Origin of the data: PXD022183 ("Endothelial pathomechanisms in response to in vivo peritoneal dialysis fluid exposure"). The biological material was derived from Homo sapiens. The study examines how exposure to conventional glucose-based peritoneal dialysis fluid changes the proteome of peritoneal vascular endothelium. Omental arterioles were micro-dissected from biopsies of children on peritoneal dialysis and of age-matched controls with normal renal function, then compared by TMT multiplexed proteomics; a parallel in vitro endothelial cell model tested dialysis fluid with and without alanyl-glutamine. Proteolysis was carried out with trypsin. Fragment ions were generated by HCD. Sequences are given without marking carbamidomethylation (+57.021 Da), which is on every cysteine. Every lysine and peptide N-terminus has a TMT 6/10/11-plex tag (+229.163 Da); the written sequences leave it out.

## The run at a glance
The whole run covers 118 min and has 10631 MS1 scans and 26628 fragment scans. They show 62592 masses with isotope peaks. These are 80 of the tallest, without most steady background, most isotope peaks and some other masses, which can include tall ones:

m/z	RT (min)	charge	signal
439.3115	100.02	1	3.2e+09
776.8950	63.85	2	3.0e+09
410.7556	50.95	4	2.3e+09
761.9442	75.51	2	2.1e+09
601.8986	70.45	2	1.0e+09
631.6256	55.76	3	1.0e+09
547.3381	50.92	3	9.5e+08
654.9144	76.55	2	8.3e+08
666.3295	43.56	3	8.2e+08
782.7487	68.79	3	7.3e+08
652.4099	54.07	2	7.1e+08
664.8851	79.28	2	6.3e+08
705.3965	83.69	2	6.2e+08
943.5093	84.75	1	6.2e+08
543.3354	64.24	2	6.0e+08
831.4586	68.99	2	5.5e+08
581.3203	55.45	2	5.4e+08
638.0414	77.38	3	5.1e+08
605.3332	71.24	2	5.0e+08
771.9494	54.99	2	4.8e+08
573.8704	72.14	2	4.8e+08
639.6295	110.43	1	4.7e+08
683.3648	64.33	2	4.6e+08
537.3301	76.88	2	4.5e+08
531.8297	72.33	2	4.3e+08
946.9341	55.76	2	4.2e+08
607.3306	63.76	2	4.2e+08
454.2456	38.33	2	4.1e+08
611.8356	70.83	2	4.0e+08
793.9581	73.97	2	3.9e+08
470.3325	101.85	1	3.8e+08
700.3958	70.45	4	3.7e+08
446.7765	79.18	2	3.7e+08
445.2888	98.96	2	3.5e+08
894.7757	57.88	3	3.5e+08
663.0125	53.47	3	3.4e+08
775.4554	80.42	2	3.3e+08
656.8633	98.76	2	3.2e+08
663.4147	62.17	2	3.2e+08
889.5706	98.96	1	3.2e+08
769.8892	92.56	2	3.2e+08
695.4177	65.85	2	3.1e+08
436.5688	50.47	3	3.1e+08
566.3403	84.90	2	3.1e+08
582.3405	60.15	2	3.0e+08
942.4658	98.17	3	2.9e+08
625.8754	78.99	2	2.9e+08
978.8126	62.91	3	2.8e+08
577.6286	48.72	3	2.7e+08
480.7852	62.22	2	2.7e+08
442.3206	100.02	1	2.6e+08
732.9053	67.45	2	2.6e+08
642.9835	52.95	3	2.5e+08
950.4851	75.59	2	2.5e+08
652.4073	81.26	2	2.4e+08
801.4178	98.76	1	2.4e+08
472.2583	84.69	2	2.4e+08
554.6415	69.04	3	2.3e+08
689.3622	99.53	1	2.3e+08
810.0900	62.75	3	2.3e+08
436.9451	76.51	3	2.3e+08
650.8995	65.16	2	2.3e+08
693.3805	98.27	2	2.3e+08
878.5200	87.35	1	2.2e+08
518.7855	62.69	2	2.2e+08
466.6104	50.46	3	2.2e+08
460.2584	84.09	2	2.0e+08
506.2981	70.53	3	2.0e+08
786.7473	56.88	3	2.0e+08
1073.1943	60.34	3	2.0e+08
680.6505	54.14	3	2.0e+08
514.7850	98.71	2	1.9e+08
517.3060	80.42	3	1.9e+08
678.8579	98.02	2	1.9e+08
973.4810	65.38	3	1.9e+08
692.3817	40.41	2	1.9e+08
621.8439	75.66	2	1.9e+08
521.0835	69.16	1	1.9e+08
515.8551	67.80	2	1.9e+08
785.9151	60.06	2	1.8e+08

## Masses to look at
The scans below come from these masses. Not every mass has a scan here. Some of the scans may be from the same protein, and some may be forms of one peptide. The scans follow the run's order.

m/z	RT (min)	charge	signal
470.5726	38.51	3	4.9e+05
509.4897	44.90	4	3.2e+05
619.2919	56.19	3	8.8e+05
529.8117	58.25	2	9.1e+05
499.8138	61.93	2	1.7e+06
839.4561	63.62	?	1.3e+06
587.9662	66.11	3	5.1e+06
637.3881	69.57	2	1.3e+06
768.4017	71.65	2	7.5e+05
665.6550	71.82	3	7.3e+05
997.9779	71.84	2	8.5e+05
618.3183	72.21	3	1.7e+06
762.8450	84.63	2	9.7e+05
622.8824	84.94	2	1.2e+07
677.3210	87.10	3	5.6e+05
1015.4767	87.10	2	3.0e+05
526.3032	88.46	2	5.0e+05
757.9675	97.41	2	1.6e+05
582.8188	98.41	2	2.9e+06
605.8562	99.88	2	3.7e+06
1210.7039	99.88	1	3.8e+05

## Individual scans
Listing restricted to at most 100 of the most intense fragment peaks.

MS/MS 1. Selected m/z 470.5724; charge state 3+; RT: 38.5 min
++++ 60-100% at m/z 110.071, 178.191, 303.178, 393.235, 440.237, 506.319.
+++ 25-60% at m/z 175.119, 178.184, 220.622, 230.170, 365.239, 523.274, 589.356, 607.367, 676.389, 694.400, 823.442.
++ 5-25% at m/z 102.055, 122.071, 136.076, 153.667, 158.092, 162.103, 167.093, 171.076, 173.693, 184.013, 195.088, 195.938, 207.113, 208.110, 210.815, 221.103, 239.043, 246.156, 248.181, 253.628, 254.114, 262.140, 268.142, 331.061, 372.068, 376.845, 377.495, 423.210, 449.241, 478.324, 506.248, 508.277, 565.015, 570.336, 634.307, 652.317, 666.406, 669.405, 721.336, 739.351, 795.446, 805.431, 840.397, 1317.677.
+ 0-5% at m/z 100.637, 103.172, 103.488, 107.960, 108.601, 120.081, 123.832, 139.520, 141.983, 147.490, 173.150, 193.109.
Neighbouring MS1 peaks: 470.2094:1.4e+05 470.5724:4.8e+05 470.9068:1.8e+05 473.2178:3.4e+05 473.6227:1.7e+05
Peak annotations: 102.055 E immonium, 110.071 H immonium, 136.076 Y immonium, 158.092 y1-NH3, 167.093 HG-CO internal, 175.119 y1, 195.088 HG internal, 220.622 y4 2+, 230.170 intact tag, 246.156 y2, 303.178 y3, 365.239 a1, 393.235 b1, 423.210 y4-NH3, 440.237 y4, 449.241 p-CH4SO 3+, 478.324 a2, 506.319 b2, 523.274 y5-CH4SO, 589.356 b3-H2O, 607.367 b3, 652.317 y6-CH4SO, 666.406 a4, 676.389 b4-H2O, 694.400 b4, 739.351 y7-CH4SO, 795.446 a5, 805.431 b5-H2O, 823.442 b5, 840.397 y8-CH4SO
Putative peptide: YLTSEM[Oxidation]HGAR, 99%
Source protein: von Willebrand factor (VWF, P04275)

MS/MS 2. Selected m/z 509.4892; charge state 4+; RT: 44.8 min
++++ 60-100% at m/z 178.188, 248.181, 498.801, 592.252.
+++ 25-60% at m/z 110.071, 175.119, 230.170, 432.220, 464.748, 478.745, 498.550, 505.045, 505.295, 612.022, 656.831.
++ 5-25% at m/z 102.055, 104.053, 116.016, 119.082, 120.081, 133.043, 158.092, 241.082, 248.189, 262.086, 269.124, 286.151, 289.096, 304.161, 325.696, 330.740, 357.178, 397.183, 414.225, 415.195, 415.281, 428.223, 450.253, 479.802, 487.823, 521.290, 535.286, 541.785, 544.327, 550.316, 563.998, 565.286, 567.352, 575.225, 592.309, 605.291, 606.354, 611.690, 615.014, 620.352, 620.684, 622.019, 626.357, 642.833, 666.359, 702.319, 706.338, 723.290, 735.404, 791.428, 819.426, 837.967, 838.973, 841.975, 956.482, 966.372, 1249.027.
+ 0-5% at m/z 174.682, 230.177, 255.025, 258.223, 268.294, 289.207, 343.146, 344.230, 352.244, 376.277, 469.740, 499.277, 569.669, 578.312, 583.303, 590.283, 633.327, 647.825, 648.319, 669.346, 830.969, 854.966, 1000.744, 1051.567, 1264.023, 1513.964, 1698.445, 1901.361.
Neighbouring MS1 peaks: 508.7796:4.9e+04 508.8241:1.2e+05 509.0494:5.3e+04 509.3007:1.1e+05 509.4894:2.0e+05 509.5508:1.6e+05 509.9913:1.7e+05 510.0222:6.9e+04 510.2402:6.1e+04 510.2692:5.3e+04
Peak annotations: 102.055 E immonium, 104.053 M immonium, 110.071 H immonium, 133.043 C(cam) immonium, 158.092 y1-NH3, 175.119 y1, 230.170 intact tag, 286.151 y2-H2O, 304.161 y2, 357.178 INE internal, 415.195 y3-NH3, 432.220 y3, 469.740 b6-H2O 2+, 478.745 b6 2+, 535.286 b7 2+, 575.225 y4-NH3, 583.303 b8-H2O 2+, 592.252 y4, 592.309 b8 2+, 647.825 b9-H2O 2+, 648.319 b9-NH3 2+, 656.831 b9 2+, 706.338 b4, 723.290 y5, 791.428 a5, 819.426 b5, 956.482 b6, 966.372 y7
Putative peptide: TCQSLHINEMCQER, 99%
Source protein: von Willebrand factor (VWF, P04275)

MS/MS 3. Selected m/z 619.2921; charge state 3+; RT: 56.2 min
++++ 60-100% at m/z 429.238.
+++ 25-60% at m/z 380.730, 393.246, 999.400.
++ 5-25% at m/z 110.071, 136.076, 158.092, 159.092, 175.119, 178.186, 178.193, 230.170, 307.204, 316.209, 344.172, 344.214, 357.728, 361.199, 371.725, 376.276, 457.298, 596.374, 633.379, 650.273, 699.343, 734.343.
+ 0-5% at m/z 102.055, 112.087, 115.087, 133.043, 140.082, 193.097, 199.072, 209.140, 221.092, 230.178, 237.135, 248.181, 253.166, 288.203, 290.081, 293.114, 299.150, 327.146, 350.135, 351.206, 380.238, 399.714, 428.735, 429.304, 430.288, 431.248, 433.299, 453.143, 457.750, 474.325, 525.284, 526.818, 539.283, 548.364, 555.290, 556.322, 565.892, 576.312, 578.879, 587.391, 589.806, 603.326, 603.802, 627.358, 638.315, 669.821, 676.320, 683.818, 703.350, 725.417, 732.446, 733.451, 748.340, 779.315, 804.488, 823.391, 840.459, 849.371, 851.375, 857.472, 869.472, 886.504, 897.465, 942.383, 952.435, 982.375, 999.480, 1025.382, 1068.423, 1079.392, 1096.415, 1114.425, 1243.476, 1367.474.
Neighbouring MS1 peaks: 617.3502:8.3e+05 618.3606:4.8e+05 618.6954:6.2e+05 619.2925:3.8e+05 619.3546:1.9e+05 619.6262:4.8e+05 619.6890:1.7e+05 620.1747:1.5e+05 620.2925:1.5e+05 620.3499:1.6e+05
Peak annotations: 102.055 E immonium, 112.087 R-NH3 immonium, 133.043 C(cam) immonium, 136.076 Y immonium, 158.092 y1-NH3, 159.092 W immonium, 175.119 y1, 193.097 GY-CO internal, 221.092 GY internal, 230.170 intact tag, 290.081 EC internal, 293.114 YE internal, 307.204 b3 2+, 344.172 y2-NH3, 344.214 b1, 350.135 GYE internal, 361.199 y2, 371.725 b4 2+, 429.238 b5 2+, 429.304 a2, 453.143 YEC internal, 457.298 b2, 457.750 b6 2+, 539.283 b7 2+, 596.374 b3-NH3, 603.802 b8 2+, 650.273 y4, 683.818 b9 2+, 725.417 b4-NH3, 748.340 b10 2+, 779.315 y5, 857.472 b5, 897.465 b6-NH3, 942.383 y6, 982.375 y7-NH3, 999.400 y7, 1096.415 y8-H2O, 1114.425 y8, 1243.476 y9
Putative peptide: NLREN[Deamidated]GYECEWR, 99%
Source protein: von Willebrand factor (VWF, P04275)

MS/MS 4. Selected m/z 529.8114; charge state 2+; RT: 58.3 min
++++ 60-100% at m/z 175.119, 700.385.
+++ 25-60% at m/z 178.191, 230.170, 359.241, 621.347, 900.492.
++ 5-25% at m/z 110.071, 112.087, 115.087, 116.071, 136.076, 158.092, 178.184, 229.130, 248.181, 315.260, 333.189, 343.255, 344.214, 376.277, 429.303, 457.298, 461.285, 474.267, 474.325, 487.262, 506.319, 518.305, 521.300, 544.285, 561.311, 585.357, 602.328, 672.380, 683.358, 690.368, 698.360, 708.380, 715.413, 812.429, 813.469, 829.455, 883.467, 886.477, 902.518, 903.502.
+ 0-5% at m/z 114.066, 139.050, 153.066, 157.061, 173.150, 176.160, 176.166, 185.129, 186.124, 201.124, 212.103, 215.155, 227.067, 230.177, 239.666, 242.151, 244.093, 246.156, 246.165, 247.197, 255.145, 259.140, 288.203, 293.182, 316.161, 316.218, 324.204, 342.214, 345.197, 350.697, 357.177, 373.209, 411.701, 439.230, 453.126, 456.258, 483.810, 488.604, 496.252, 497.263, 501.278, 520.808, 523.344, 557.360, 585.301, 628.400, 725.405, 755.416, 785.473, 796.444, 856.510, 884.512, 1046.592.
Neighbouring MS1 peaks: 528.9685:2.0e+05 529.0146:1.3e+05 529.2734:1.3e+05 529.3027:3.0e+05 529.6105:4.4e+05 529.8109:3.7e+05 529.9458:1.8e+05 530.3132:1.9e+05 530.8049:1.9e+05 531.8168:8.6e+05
Peak annotations: 112.087 R-NH3 immonium, 158.092 y1-NH3, 175.119 y1, 185.129 LA internal, 229.130 y2-NH3, 230.170 intact tag, 242.151 LQ internal, 244.093 QD internal, 246.156 y2, 316.218 a1, 342.214 y3-NH3, 344.214 b1, 357.177 LQD internal, 359.241 y3, 429.303 a2, 456.258 y4-H2O, 457.298 b2, 474.267 y4, 520.808 p-H2O 2+, 521.300 p-NH3 2+, 557.360 a3, 585.301 y5-NH3, 585.357 b3, 602.328 y5, 683.358 b4-NH3, 700.385 b4, 715.413 y6, 785.473 a5, 796.444 b5-NH3, 813.469 b5, 856.510 a6, 884.512 b6
Putative peptide: NLQDLAR, 99%
Source protein: Protein-L-isoaspartate O-methyltransferase domain-containing protein 1 (PCMTD1, Q96MG8)

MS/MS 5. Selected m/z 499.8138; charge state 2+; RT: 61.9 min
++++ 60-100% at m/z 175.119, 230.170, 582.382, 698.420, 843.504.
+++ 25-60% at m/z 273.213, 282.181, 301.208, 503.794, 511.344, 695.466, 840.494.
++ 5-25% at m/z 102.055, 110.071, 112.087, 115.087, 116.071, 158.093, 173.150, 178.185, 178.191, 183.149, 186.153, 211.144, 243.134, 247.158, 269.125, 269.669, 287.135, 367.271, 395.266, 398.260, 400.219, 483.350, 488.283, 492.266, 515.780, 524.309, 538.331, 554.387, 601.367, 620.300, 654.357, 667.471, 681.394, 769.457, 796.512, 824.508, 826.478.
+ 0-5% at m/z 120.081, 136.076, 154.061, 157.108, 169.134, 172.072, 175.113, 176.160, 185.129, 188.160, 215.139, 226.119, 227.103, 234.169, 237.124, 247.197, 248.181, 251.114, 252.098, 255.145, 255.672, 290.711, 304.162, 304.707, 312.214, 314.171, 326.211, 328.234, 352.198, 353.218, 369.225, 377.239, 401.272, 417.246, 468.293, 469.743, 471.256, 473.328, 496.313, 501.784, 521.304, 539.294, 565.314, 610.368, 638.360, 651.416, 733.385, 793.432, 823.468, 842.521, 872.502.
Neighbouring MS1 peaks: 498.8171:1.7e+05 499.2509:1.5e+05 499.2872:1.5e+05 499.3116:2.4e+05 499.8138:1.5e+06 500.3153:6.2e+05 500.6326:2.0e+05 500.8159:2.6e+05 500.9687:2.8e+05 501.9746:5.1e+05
Peak annotations: 102.055 E immonium, 112.087 R-NH3 immonium, 157.108 y1-H2O, 158.093 y1-NH3, 175.119 y1, 183.149 PL-CO internal, 185.129 LA internal, 211.144 PL internal, 215.139 LE-CO internal, 230.170 intact tag, 243.134 LE internal, 273.213 a1, 282.181 PLA internal, 287.135 y2-NH3, 301.208 b1, 304.162 y2, 314.171 ALE internal, 395.266 PLAL internal, 398.260 b2, 400.219 y3-NH3, 417.246 y3, 471.256 y4-NH3, 483.350 a3, 488.283 y4, 511.344 b3, 524.309 PLALE internal, 554.387 a4, 582.382 b4, 601.367 y5, 667.471 a5, 681.394 y6-NH3, 695.466 b5, 698.420 y6, 796.512 a6, 824.508 b6
Putative peptide: APLALER, 99%
Source protein: Hydroxymethylglutaryl-CoA synthase, mitochondrial (HMGCS2, P54868)

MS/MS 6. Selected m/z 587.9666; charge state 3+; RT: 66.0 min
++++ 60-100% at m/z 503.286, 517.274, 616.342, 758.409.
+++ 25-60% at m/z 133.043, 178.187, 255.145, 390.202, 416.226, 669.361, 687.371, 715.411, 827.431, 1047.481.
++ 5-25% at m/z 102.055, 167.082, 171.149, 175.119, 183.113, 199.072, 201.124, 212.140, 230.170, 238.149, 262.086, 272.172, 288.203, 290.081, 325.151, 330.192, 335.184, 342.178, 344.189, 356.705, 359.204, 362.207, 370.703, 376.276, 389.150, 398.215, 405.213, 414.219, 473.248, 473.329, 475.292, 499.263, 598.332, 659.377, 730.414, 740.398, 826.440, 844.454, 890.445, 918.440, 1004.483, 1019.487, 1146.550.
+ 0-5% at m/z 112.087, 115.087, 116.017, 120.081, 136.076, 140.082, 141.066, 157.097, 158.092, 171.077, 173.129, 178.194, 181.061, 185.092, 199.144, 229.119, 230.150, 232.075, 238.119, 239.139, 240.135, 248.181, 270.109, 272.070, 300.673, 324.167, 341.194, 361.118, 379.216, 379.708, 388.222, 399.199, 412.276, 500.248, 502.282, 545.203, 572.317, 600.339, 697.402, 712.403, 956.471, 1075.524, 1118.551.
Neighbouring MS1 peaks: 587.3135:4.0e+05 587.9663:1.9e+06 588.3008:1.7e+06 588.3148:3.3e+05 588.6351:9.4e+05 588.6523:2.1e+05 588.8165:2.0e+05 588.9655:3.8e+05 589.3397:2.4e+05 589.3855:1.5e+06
Peak annotations: 102.055 E immonium, 112.087 R-NH3 immonium, 133.043 C(cam) immonium, 157.097 PS-CO internal, 158.092 y1-NH3, 167.082 PS-H2O internal, 171.149 VV-CO internal, 173.129 VT-CO internal, 175.119 y1, 183.113 VT-H2O internal, 185.092 PS internal, 199.144 VV internal, 201.124 VT internal, 229.119 EV internal, 230.170 intact tag, 232.075 AC internal, 255.145 y2-NH3, 262.086 CE-CO internal, 272.070 CE-H2O internal, 272.172 y2, 290.081 CE internal, 341.194 y3-H2O, 342.178 y3-NH3, 359.204 y3, 361.118 ACE internal, 362.207 a1, 389.150 CEV internal, 390.202 b1, 398.215 y4-H2O, 399.199 y4-NH3, 414.219 y8-NH3 2+, 416.226 y4, 475.292 a2, 499.263 y5-H2O, 500.248 y5-NH3, 503.286 b2, 517.274 y5, 545.203 PSACE internal, 598.332 y6-H2O, 600.339 b3, 616.342 y6, 659.377 a4, 669.361 b4-H2O, 687.371 b4, 697.402 y7-H2O, 715.411 y7, 730.414 a5, 740.398 b5-H2O, 758.409 b5, 826.440 y8-H2O, 827.431 y8-NH3, 844.454 y8, 890.445 a6, 918.440 b6, 1004.483 y9, 1019.487 a7, 1047.481 b7, 1075.524 y10, 1118.551 a8, 1146.550 b8
Putative peptide: CLPSACEVVTGSPR, 99%
Source protein: von Willebrand factor (VWF, P04275)

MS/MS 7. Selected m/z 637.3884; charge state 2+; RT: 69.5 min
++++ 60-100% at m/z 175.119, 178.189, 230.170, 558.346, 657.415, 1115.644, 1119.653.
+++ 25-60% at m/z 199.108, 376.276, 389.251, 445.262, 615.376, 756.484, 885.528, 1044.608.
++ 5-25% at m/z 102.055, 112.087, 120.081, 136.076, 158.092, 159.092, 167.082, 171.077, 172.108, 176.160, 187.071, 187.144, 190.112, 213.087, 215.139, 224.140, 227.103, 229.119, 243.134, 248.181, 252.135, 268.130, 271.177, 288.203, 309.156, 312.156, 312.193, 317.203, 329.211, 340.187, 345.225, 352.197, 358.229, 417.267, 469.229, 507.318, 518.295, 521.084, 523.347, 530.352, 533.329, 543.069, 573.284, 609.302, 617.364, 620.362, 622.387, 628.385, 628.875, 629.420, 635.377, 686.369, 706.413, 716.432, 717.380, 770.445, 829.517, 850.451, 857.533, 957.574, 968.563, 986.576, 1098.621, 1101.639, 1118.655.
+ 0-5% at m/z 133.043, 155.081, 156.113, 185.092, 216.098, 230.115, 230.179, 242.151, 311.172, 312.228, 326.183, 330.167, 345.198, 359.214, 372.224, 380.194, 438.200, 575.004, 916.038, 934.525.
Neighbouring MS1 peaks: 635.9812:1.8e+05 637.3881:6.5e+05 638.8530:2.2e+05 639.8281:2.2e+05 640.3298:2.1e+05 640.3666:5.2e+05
Peak annotations: 102.055 E immonium, 112.087 R-NH3 immonium, 158.092 y1-NH3, 175.119 y1, 230.170 intact tag, 271.177 y2-NH3, 288.203 y2, 312.156 VET-H2O internal, 312.228 LVV internal, 317.203 b1, 330.167 VET internal, 372.224 y3-NH3, 389.251 y3, 417.267 a2, 445.262 b2, 518.295 y4, 530.352 a3, 558.346 b3, 617.364 y5, 628.385 p-H2O 2+, 628.875 p-NH3 2+, 629.420 a4, 657.415 b4, 716.432 y6, 756.484 b5, 829.517 y7, 857.533 a6, 885.528 b6, 957.574 y8, 968.563 b7-H2O, 986.576 b7
Putative peptide: SQLVVETIR, 99%
Source protein: Histone H1.10 (H1-10, Q92522)

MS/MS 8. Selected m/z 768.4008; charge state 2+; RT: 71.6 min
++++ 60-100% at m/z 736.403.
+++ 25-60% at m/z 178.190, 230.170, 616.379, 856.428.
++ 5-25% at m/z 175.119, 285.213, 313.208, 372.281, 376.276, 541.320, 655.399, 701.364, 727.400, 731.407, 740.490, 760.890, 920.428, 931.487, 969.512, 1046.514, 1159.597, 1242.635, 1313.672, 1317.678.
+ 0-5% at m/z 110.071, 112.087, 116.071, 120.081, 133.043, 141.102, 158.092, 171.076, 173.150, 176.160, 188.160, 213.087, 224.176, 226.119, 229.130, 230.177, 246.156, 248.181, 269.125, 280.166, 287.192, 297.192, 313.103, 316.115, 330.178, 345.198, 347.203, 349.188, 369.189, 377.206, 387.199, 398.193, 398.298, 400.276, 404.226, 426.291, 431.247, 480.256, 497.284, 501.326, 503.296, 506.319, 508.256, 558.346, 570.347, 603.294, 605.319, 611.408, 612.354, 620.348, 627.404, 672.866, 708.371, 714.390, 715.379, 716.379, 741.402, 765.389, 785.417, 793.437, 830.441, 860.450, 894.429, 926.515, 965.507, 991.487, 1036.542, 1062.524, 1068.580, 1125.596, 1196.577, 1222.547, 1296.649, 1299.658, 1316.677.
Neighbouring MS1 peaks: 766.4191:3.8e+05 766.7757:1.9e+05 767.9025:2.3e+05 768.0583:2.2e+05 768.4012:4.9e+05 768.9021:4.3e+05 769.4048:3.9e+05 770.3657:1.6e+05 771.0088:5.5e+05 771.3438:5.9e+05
Peak annotations: 112.087 R-NH3 immonium, 158.092 y1-NH3, 175.119 y1, 229.130 y2-NH3, 230.170 intact tag, 246.156 y2, 316.115 DAE internal, 330.178 y3-NH3, 347.203 y3, 377.206 b1, 387.199 y4-NH3, 404.226 y4, 426.291 b2-CH4SO, 503.296 y5, 541.320 b3-CH4SO, 605.319 b3, 612.354 b4-CH4SO, 616.379 y6, 731.407 y7, 736.403 p-CH4SO 2+, 741.402 b5-CH4SO, 856.428 b6-CH4SO, 860.450 y8, 920.428 b6, 931.487 y9, 969.512 b7-CH4SO, 1046.514 y10, 1068.580 b8-CH4SO, 1125.596 b9-CH4SO, 1159.597 y11
Putative peptide: M[Oxidation]LDAEDIVGTAR, 99%
Source protein: Alpha-actinin-1 (ACTN1, P12814)

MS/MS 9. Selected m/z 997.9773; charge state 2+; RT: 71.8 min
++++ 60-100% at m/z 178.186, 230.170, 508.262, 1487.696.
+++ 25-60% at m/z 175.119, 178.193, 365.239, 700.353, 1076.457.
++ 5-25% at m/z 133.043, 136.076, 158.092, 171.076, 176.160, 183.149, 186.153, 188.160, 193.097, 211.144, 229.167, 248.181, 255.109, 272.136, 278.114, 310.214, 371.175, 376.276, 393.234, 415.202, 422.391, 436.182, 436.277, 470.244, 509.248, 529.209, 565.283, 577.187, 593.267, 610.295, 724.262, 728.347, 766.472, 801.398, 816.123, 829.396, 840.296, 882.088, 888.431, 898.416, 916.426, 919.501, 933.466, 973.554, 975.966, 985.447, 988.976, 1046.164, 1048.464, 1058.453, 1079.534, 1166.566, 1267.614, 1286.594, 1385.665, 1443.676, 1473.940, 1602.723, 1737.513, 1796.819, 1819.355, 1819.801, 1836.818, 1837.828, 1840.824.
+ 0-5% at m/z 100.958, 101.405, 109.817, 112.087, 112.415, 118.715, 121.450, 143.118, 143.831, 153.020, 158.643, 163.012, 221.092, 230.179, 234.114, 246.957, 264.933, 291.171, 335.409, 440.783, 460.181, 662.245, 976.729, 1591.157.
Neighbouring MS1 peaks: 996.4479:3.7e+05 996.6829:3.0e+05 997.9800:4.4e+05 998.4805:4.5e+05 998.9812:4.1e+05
Peak annotations: 112.087 R-NH3 immonium, 133.043 C(cam) immonium, 136.076 Y immonium, 158.092 y1-NH3, 175.119 y1, 183.149 PL-CO internal, 193.097 GY-CO internal, 211.144 PL internal, 221.092 GY internal, 230.170 intact tag, 272.136 y2-NH3, 278.114 YN internal, 310.214 PLV internal, 365.239 a1, 371.175 CPL internal, 393.234 b1, 436.182 TGYN internal, 470.244 CPLV internal, 508.262 b2, 509.248 y4, 565.283 b3, 593.267 y5-NH3, 610.295 y5, 700.353 a4, 728.347 b4, 801.398 a5, 829.396 b5, 888.431 a6, 898.416 b6-H2O, 916.426 b6, 919.501 y8, 988.976 p-H2O 2+, 1048.464 a7, 1058.453 b7-H2O, 1076.457 b7, 1079.534 y9, 1166.566 y10, 1267.614 y11, 1286.594 b9, 1385.665 b10, 1487.696 y13, 1602.723 y14
Putative peptide: YDGYTSCPLVTGYNR, 99%
Source protein: Sulfide:quinone oxidoreductase, mitochondrial (SQOR, Q9Y6N5)

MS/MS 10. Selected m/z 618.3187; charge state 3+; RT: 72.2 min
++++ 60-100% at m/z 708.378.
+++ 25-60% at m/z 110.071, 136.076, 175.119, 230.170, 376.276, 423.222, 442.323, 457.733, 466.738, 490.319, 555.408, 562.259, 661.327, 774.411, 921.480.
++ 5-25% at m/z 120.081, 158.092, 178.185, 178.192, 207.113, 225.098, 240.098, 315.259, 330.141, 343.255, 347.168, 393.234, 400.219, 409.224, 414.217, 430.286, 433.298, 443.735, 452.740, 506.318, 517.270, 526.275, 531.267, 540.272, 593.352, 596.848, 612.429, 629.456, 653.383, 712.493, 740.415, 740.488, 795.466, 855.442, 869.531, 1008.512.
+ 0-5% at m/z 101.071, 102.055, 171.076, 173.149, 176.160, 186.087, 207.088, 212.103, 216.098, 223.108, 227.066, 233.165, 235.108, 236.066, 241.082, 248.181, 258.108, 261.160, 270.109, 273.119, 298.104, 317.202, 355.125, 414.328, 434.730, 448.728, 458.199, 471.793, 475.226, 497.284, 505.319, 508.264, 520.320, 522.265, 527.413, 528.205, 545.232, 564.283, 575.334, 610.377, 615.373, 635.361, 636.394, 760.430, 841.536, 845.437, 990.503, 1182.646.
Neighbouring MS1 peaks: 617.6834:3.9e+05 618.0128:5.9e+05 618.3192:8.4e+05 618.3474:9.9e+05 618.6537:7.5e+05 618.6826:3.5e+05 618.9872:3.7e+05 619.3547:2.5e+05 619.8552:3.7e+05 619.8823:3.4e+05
Peak annotations: 101.071 Q immonium, 110.071 H immonium, 120.081 F immonium, 136.076 Y immonium, 158.092 y1-NH3, 175.119 y1, 186.087 QG internal, 207.088 HS-H2O internal, 207.113 SF-CO internal, 216.098 SQ internal, 225.098 HS internal, 230.170 intact tag, 233.165 FL-CO internal, 235.108 SF internal, 261.160 FL internal, 273.119 y2-NH3, 330.141 y3-NH3, 347.168 y3, 393.234 b1, 414.217 b5-H2O 2+, 423.222 b5 2+, 457.733 b6-H2O 2+, 458.199 y4-NH3, 466.738 b6 2+, 475.226 y4, 506.318 b2, 531.267 b7-H2O 2+, 540.272 b7 2+, 545.232 y5-NH3, 562.259 y5, 564.283 y10-H2O 2+, 593.352 b3, 661.327 y6, 708.378 b4, 774.411 y7, 845.437 b5, 921.480 y8, 990.503 y9-H2O, 1008.512 y9
Putative peptide: YLSDHSFLVSQGDR, 99%
Source protein: von Willebrand factor (VWF, P04275)

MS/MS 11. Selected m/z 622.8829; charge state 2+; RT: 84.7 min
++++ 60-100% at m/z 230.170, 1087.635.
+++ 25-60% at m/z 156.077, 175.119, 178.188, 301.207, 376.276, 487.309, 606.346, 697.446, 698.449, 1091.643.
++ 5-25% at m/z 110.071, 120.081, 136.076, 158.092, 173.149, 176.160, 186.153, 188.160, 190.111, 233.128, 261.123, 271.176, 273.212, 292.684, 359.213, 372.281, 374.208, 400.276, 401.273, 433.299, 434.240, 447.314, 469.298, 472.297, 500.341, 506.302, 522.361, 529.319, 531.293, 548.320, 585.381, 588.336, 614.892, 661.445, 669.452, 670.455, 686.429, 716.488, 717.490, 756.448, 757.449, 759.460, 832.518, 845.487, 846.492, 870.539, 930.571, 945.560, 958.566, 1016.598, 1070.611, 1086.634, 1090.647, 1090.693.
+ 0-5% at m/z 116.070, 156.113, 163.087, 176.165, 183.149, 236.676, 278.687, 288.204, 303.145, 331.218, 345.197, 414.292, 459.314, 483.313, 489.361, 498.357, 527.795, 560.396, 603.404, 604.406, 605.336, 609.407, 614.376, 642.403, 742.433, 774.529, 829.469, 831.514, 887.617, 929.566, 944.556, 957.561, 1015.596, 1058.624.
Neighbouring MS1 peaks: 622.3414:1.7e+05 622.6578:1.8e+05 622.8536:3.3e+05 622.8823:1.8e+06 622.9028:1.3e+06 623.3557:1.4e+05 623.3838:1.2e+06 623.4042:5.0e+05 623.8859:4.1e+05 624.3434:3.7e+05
Peak annotations: 136.076 Y immonium, 158.092 y1-NH3, 175.119 y1, 230.170 intact tag, 271.176 y2-NH3, 273.212 a1, 288.204 y2, 301.207 b1, 372.281 a2, 374.208 LPY internal, 400.276 b2, 434.240 y3-NH3, 459.314 a3, 469.298 b3-H2O, 487.309 b3, 531.293 y4-NH3, 548.320 y4, 669.452 a5, 697.446 b5, 845.487 y7, 929.566 a7, 944.556 y8, 957.561 b7
Putative peptide: AVSPLPYLR, 98%
Source protein: von Willebrand factor (VWF, P04275)

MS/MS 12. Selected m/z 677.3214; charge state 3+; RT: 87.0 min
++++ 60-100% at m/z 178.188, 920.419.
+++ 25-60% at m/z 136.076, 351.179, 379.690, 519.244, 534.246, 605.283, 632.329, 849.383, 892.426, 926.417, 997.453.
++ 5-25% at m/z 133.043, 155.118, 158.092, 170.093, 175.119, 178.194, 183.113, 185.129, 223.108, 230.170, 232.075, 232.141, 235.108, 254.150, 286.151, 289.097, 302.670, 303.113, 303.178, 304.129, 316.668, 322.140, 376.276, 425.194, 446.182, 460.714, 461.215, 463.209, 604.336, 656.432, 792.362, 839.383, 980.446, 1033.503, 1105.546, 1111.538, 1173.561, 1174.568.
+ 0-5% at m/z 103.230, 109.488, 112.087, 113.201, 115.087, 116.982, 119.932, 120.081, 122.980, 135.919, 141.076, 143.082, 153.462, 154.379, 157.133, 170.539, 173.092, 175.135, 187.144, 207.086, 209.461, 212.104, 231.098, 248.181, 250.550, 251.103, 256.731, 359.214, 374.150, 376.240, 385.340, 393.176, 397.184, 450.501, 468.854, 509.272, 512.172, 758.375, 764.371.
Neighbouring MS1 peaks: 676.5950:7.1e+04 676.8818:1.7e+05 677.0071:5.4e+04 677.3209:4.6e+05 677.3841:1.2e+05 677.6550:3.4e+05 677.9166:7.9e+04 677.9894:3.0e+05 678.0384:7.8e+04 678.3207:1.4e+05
Peak annotations: 112.087 R-NH3 immonium, 115.087 AA-CO internal, 133.043 C(cam) immonium, 136.076 Y immonium, 143.082 AA internal, 157.133 AL-CO internal, 158.092 y1-NH3, 175.119 y1, 185.129 AL internal, 223.108 SY-CO internal, 230.170 intact tag, 232.075 AC internal, 232.141 y2, 235.108 YA internal, 251.103 SY internal, 286.151 y3-NH3, 289.097 CGA internal, 303.113 AAC internal, 303.178 y3, 304.129 ASY-H2O internal, 322.140 ASY internal, 359.214 b1, 374.150 AAAC internal, 393.176 ASYA internal, 446.182 y4-NH3, 463.209 y4, 519.244 b2, 534.246 y5, 604.336 a3, 605.283 y6, 632.329 b3, 792.362 b4, 839.383 y8, 849.383 b5, 892.426 a6, 920.419 b6, 926.417 y9, 997.453 y10, 1033.503 b7, 1173.561 b9-H2O
Putative peptide: ECLCGALASYAAACAGR, 99%
Source protein: von Willebrand factor (VWF, P04275)

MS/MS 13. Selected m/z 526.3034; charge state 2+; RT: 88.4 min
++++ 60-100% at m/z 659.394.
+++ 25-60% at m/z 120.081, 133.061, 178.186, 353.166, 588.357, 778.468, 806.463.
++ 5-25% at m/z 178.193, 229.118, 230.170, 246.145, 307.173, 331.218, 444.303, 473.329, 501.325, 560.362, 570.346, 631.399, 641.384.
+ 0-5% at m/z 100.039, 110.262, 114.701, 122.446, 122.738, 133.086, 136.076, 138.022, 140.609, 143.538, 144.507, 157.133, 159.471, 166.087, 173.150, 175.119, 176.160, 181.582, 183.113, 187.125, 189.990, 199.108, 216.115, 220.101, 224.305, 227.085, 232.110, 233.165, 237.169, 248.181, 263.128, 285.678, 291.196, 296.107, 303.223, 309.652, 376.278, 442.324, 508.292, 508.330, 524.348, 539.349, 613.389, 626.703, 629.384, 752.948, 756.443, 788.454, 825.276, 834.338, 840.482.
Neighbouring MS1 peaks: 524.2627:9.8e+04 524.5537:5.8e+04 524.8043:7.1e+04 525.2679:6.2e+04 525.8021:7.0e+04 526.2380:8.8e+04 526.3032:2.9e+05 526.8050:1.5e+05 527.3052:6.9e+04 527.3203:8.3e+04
Peak annotations: 120.081 F immonium, 133.061 y1, 229.118 y2-NH3, 230.170 intact tag, 246.145 y2, 303.223 a1, 331.218 b1, 444.303 b2, 473.329 a3, 501.325 b3, 560.362 a4, 570.346 b4-H2O, 588.357 b4, 631.399 a5, 641.384 b5-H2O, 659.394 b5, 778.468 a6, 788.454 b6-H2O, 806.463 b6
Putative peptide: TLGSAFLN, 99%
Source protein: Integrin alpha-7 (ITGA7, Q13683)

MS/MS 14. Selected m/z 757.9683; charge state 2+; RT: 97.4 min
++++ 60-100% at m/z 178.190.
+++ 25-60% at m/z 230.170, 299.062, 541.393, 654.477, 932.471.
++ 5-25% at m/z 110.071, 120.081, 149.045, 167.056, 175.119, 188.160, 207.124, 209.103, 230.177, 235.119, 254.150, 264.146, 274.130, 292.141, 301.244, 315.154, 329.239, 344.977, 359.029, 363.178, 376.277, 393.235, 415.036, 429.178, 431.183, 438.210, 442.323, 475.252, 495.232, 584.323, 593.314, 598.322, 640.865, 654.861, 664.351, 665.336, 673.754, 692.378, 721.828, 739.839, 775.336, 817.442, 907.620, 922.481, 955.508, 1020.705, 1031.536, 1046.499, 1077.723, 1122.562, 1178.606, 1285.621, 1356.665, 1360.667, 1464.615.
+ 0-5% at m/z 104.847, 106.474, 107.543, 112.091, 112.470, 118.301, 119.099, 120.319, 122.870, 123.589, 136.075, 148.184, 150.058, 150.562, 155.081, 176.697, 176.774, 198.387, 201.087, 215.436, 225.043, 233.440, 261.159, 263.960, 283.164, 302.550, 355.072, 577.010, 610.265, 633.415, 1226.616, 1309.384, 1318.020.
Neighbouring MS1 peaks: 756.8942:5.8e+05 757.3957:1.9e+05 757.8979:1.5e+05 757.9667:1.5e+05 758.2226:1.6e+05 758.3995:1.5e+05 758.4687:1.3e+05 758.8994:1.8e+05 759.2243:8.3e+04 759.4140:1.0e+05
Peak annotations: 110.071 H immonium, 230.170 intact tag, 254.150 PVG internal, 292.141 GPH internal, 301.244 a1, 329.239 b1, 363.178 GPHA internal, 438.210 y4, 442.323 b2, 495.232 y5, 541.393 b3, 654.477 b4, 665.336 y7, 907.620 b7, 1020.705 b8, 1077.723 b9
Putative peptide: VIVIPVGIGPHAN, 99%
Source protein: von Willebrand factor (VWF, P04275)

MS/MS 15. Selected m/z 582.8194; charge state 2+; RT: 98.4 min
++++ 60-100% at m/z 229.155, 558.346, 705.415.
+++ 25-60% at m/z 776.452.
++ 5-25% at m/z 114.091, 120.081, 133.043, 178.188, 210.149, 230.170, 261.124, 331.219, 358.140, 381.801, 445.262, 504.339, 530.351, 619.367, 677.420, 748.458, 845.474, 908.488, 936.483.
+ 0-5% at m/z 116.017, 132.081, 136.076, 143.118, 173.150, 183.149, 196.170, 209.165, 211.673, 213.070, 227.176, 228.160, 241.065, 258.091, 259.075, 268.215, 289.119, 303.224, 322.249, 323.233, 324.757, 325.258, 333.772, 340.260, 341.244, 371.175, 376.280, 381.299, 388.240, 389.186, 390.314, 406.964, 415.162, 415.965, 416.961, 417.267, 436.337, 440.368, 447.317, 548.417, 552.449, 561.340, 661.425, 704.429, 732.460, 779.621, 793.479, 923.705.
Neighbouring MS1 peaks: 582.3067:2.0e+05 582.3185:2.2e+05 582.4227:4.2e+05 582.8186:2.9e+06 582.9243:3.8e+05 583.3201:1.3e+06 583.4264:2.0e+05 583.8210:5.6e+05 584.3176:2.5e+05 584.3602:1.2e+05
Peak annotations: 114.091 y1-H2O, 120.081 F immonium, 133.043 C(cam) immonium, 229.155 y2, 230.170 intact tag, 258.091 CP internal, 303.224 a1, 331.219 b1, 371.175 y3-H2O, 388.240 b2, 389.186 y3, 417.267 a3, 445.262 b3, 530.351 a4, 558.346 b4, 677.420 a5, 705.415 b5, 748.458 a6, 776.452 b6, 908.488 a7, 936.483 b7
Putative peptide: TGGLFACPL, 99%
Source protein: Integrin alpha-7 (ITGA7, Q13683)

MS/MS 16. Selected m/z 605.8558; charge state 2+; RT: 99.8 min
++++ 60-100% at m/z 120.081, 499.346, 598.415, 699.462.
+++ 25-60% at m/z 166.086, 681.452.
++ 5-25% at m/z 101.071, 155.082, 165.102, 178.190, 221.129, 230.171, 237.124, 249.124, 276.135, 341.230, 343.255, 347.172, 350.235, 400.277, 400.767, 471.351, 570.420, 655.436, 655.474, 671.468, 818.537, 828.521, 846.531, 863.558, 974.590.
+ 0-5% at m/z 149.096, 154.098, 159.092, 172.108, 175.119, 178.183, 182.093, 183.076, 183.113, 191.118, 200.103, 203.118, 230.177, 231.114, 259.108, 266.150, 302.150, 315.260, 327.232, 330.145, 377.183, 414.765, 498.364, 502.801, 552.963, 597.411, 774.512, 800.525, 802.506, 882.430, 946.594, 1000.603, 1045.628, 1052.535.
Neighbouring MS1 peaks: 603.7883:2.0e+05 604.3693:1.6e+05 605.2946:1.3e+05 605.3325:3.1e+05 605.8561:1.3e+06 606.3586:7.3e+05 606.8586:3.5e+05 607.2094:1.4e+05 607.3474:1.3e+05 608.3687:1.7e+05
Peak annotations: 101.071 Q immonium, 120.081 F immonium, 166.086 y1, 172.108 QA-CO internal, 200.103 QA internal, 221.129 TF-CO internal, 230.171 intact tag, 231.114 TF-H2O internal, 237.124 y2, 249.124 TF internal, 276.135 FQ internal, 315.260 a1, 343.255 b1, 347.172 y3-H2O, 377.183 TFQ internal, 400.277 b2, 471.351 a3, 499.346 b3, 570.420 a4, 598.415 b4, 671.468 a5, 681.452 b5-H2O, 699.462 b5, 818.537 a6, 828.521 b6-H2O, 846.531 b6, 946.594 a7, 974.590 b7, 1045.628 b8
Putative peptide: LGVVTFQAF, 99%
Source protein: Alpha-actinin-1 (ACTN1, P12814)

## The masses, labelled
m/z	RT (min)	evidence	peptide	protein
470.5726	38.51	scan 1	YLTSEM[Oxidation]HGAR	VWF
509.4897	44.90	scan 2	TCQSLHINEMCQER	VWF
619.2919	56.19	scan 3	NLREN[Deamidated]GYECEWR	VWF
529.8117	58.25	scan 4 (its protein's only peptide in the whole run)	NLQDLAR	PCMTD1 (rests on one peptide)
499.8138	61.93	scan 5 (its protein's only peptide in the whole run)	APLALER	HMGCS2 (rests on one peptide)
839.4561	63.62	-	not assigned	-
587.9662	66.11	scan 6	CLPSACEVVTGSPR	VWF
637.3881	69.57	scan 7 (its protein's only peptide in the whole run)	SQLVVETIR	H1-10 (rests on one peptide)
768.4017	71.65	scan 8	M[Oxidation]LDAEDIVGTAR	ACTN1
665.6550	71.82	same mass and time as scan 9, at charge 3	YDGYTSCPLVTGYNR	SQOR
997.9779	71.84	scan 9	YDGYTSCPLVTGYNR	SQOR
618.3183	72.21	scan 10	YLSDHSFLVSQGDR	VWF
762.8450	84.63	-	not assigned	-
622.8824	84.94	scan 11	AVSPLPYLR	VWF
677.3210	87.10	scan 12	ECLCGALASYAAACAGR	VWF
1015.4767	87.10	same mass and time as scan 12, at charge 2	ECLCGALASYAAACAGR	VWF
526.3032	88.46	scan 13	TLGSAFLN	ITGA7
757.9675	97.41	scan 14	VIVIPVGIGPHAN	VWF
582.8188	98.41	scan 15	TGGLFACPL	ITGA7
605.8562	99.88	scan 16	LGVVTFQAF	ACTN1
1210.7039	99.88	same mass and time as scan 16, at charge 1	LGVVTFQAF	ACTN1

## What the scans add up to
- Scans 1, 2, 3, 6, 10, 11, 12 and 14: 8 peptides of von Willebrand factor (VWF, P04275). These scans cover residues 311-324, 598-606, 620-636, 1134-1145, 1409-1421, 1584-1597, 1780-1789 and 2494-2507 of its 2813 residues.
- Scans 8 and 16: 2 peptides of Alpha-actinin-1 (ACTN1, P12814). These scans cover residues 221-232 and 804-812 of its 892 residues.
- Scans 13 and 15: 2 peptides of Integrin alpha-7 (ITGA7, Q13683). These scans cover residues 88-96 and 899-906 of its 1181 residues.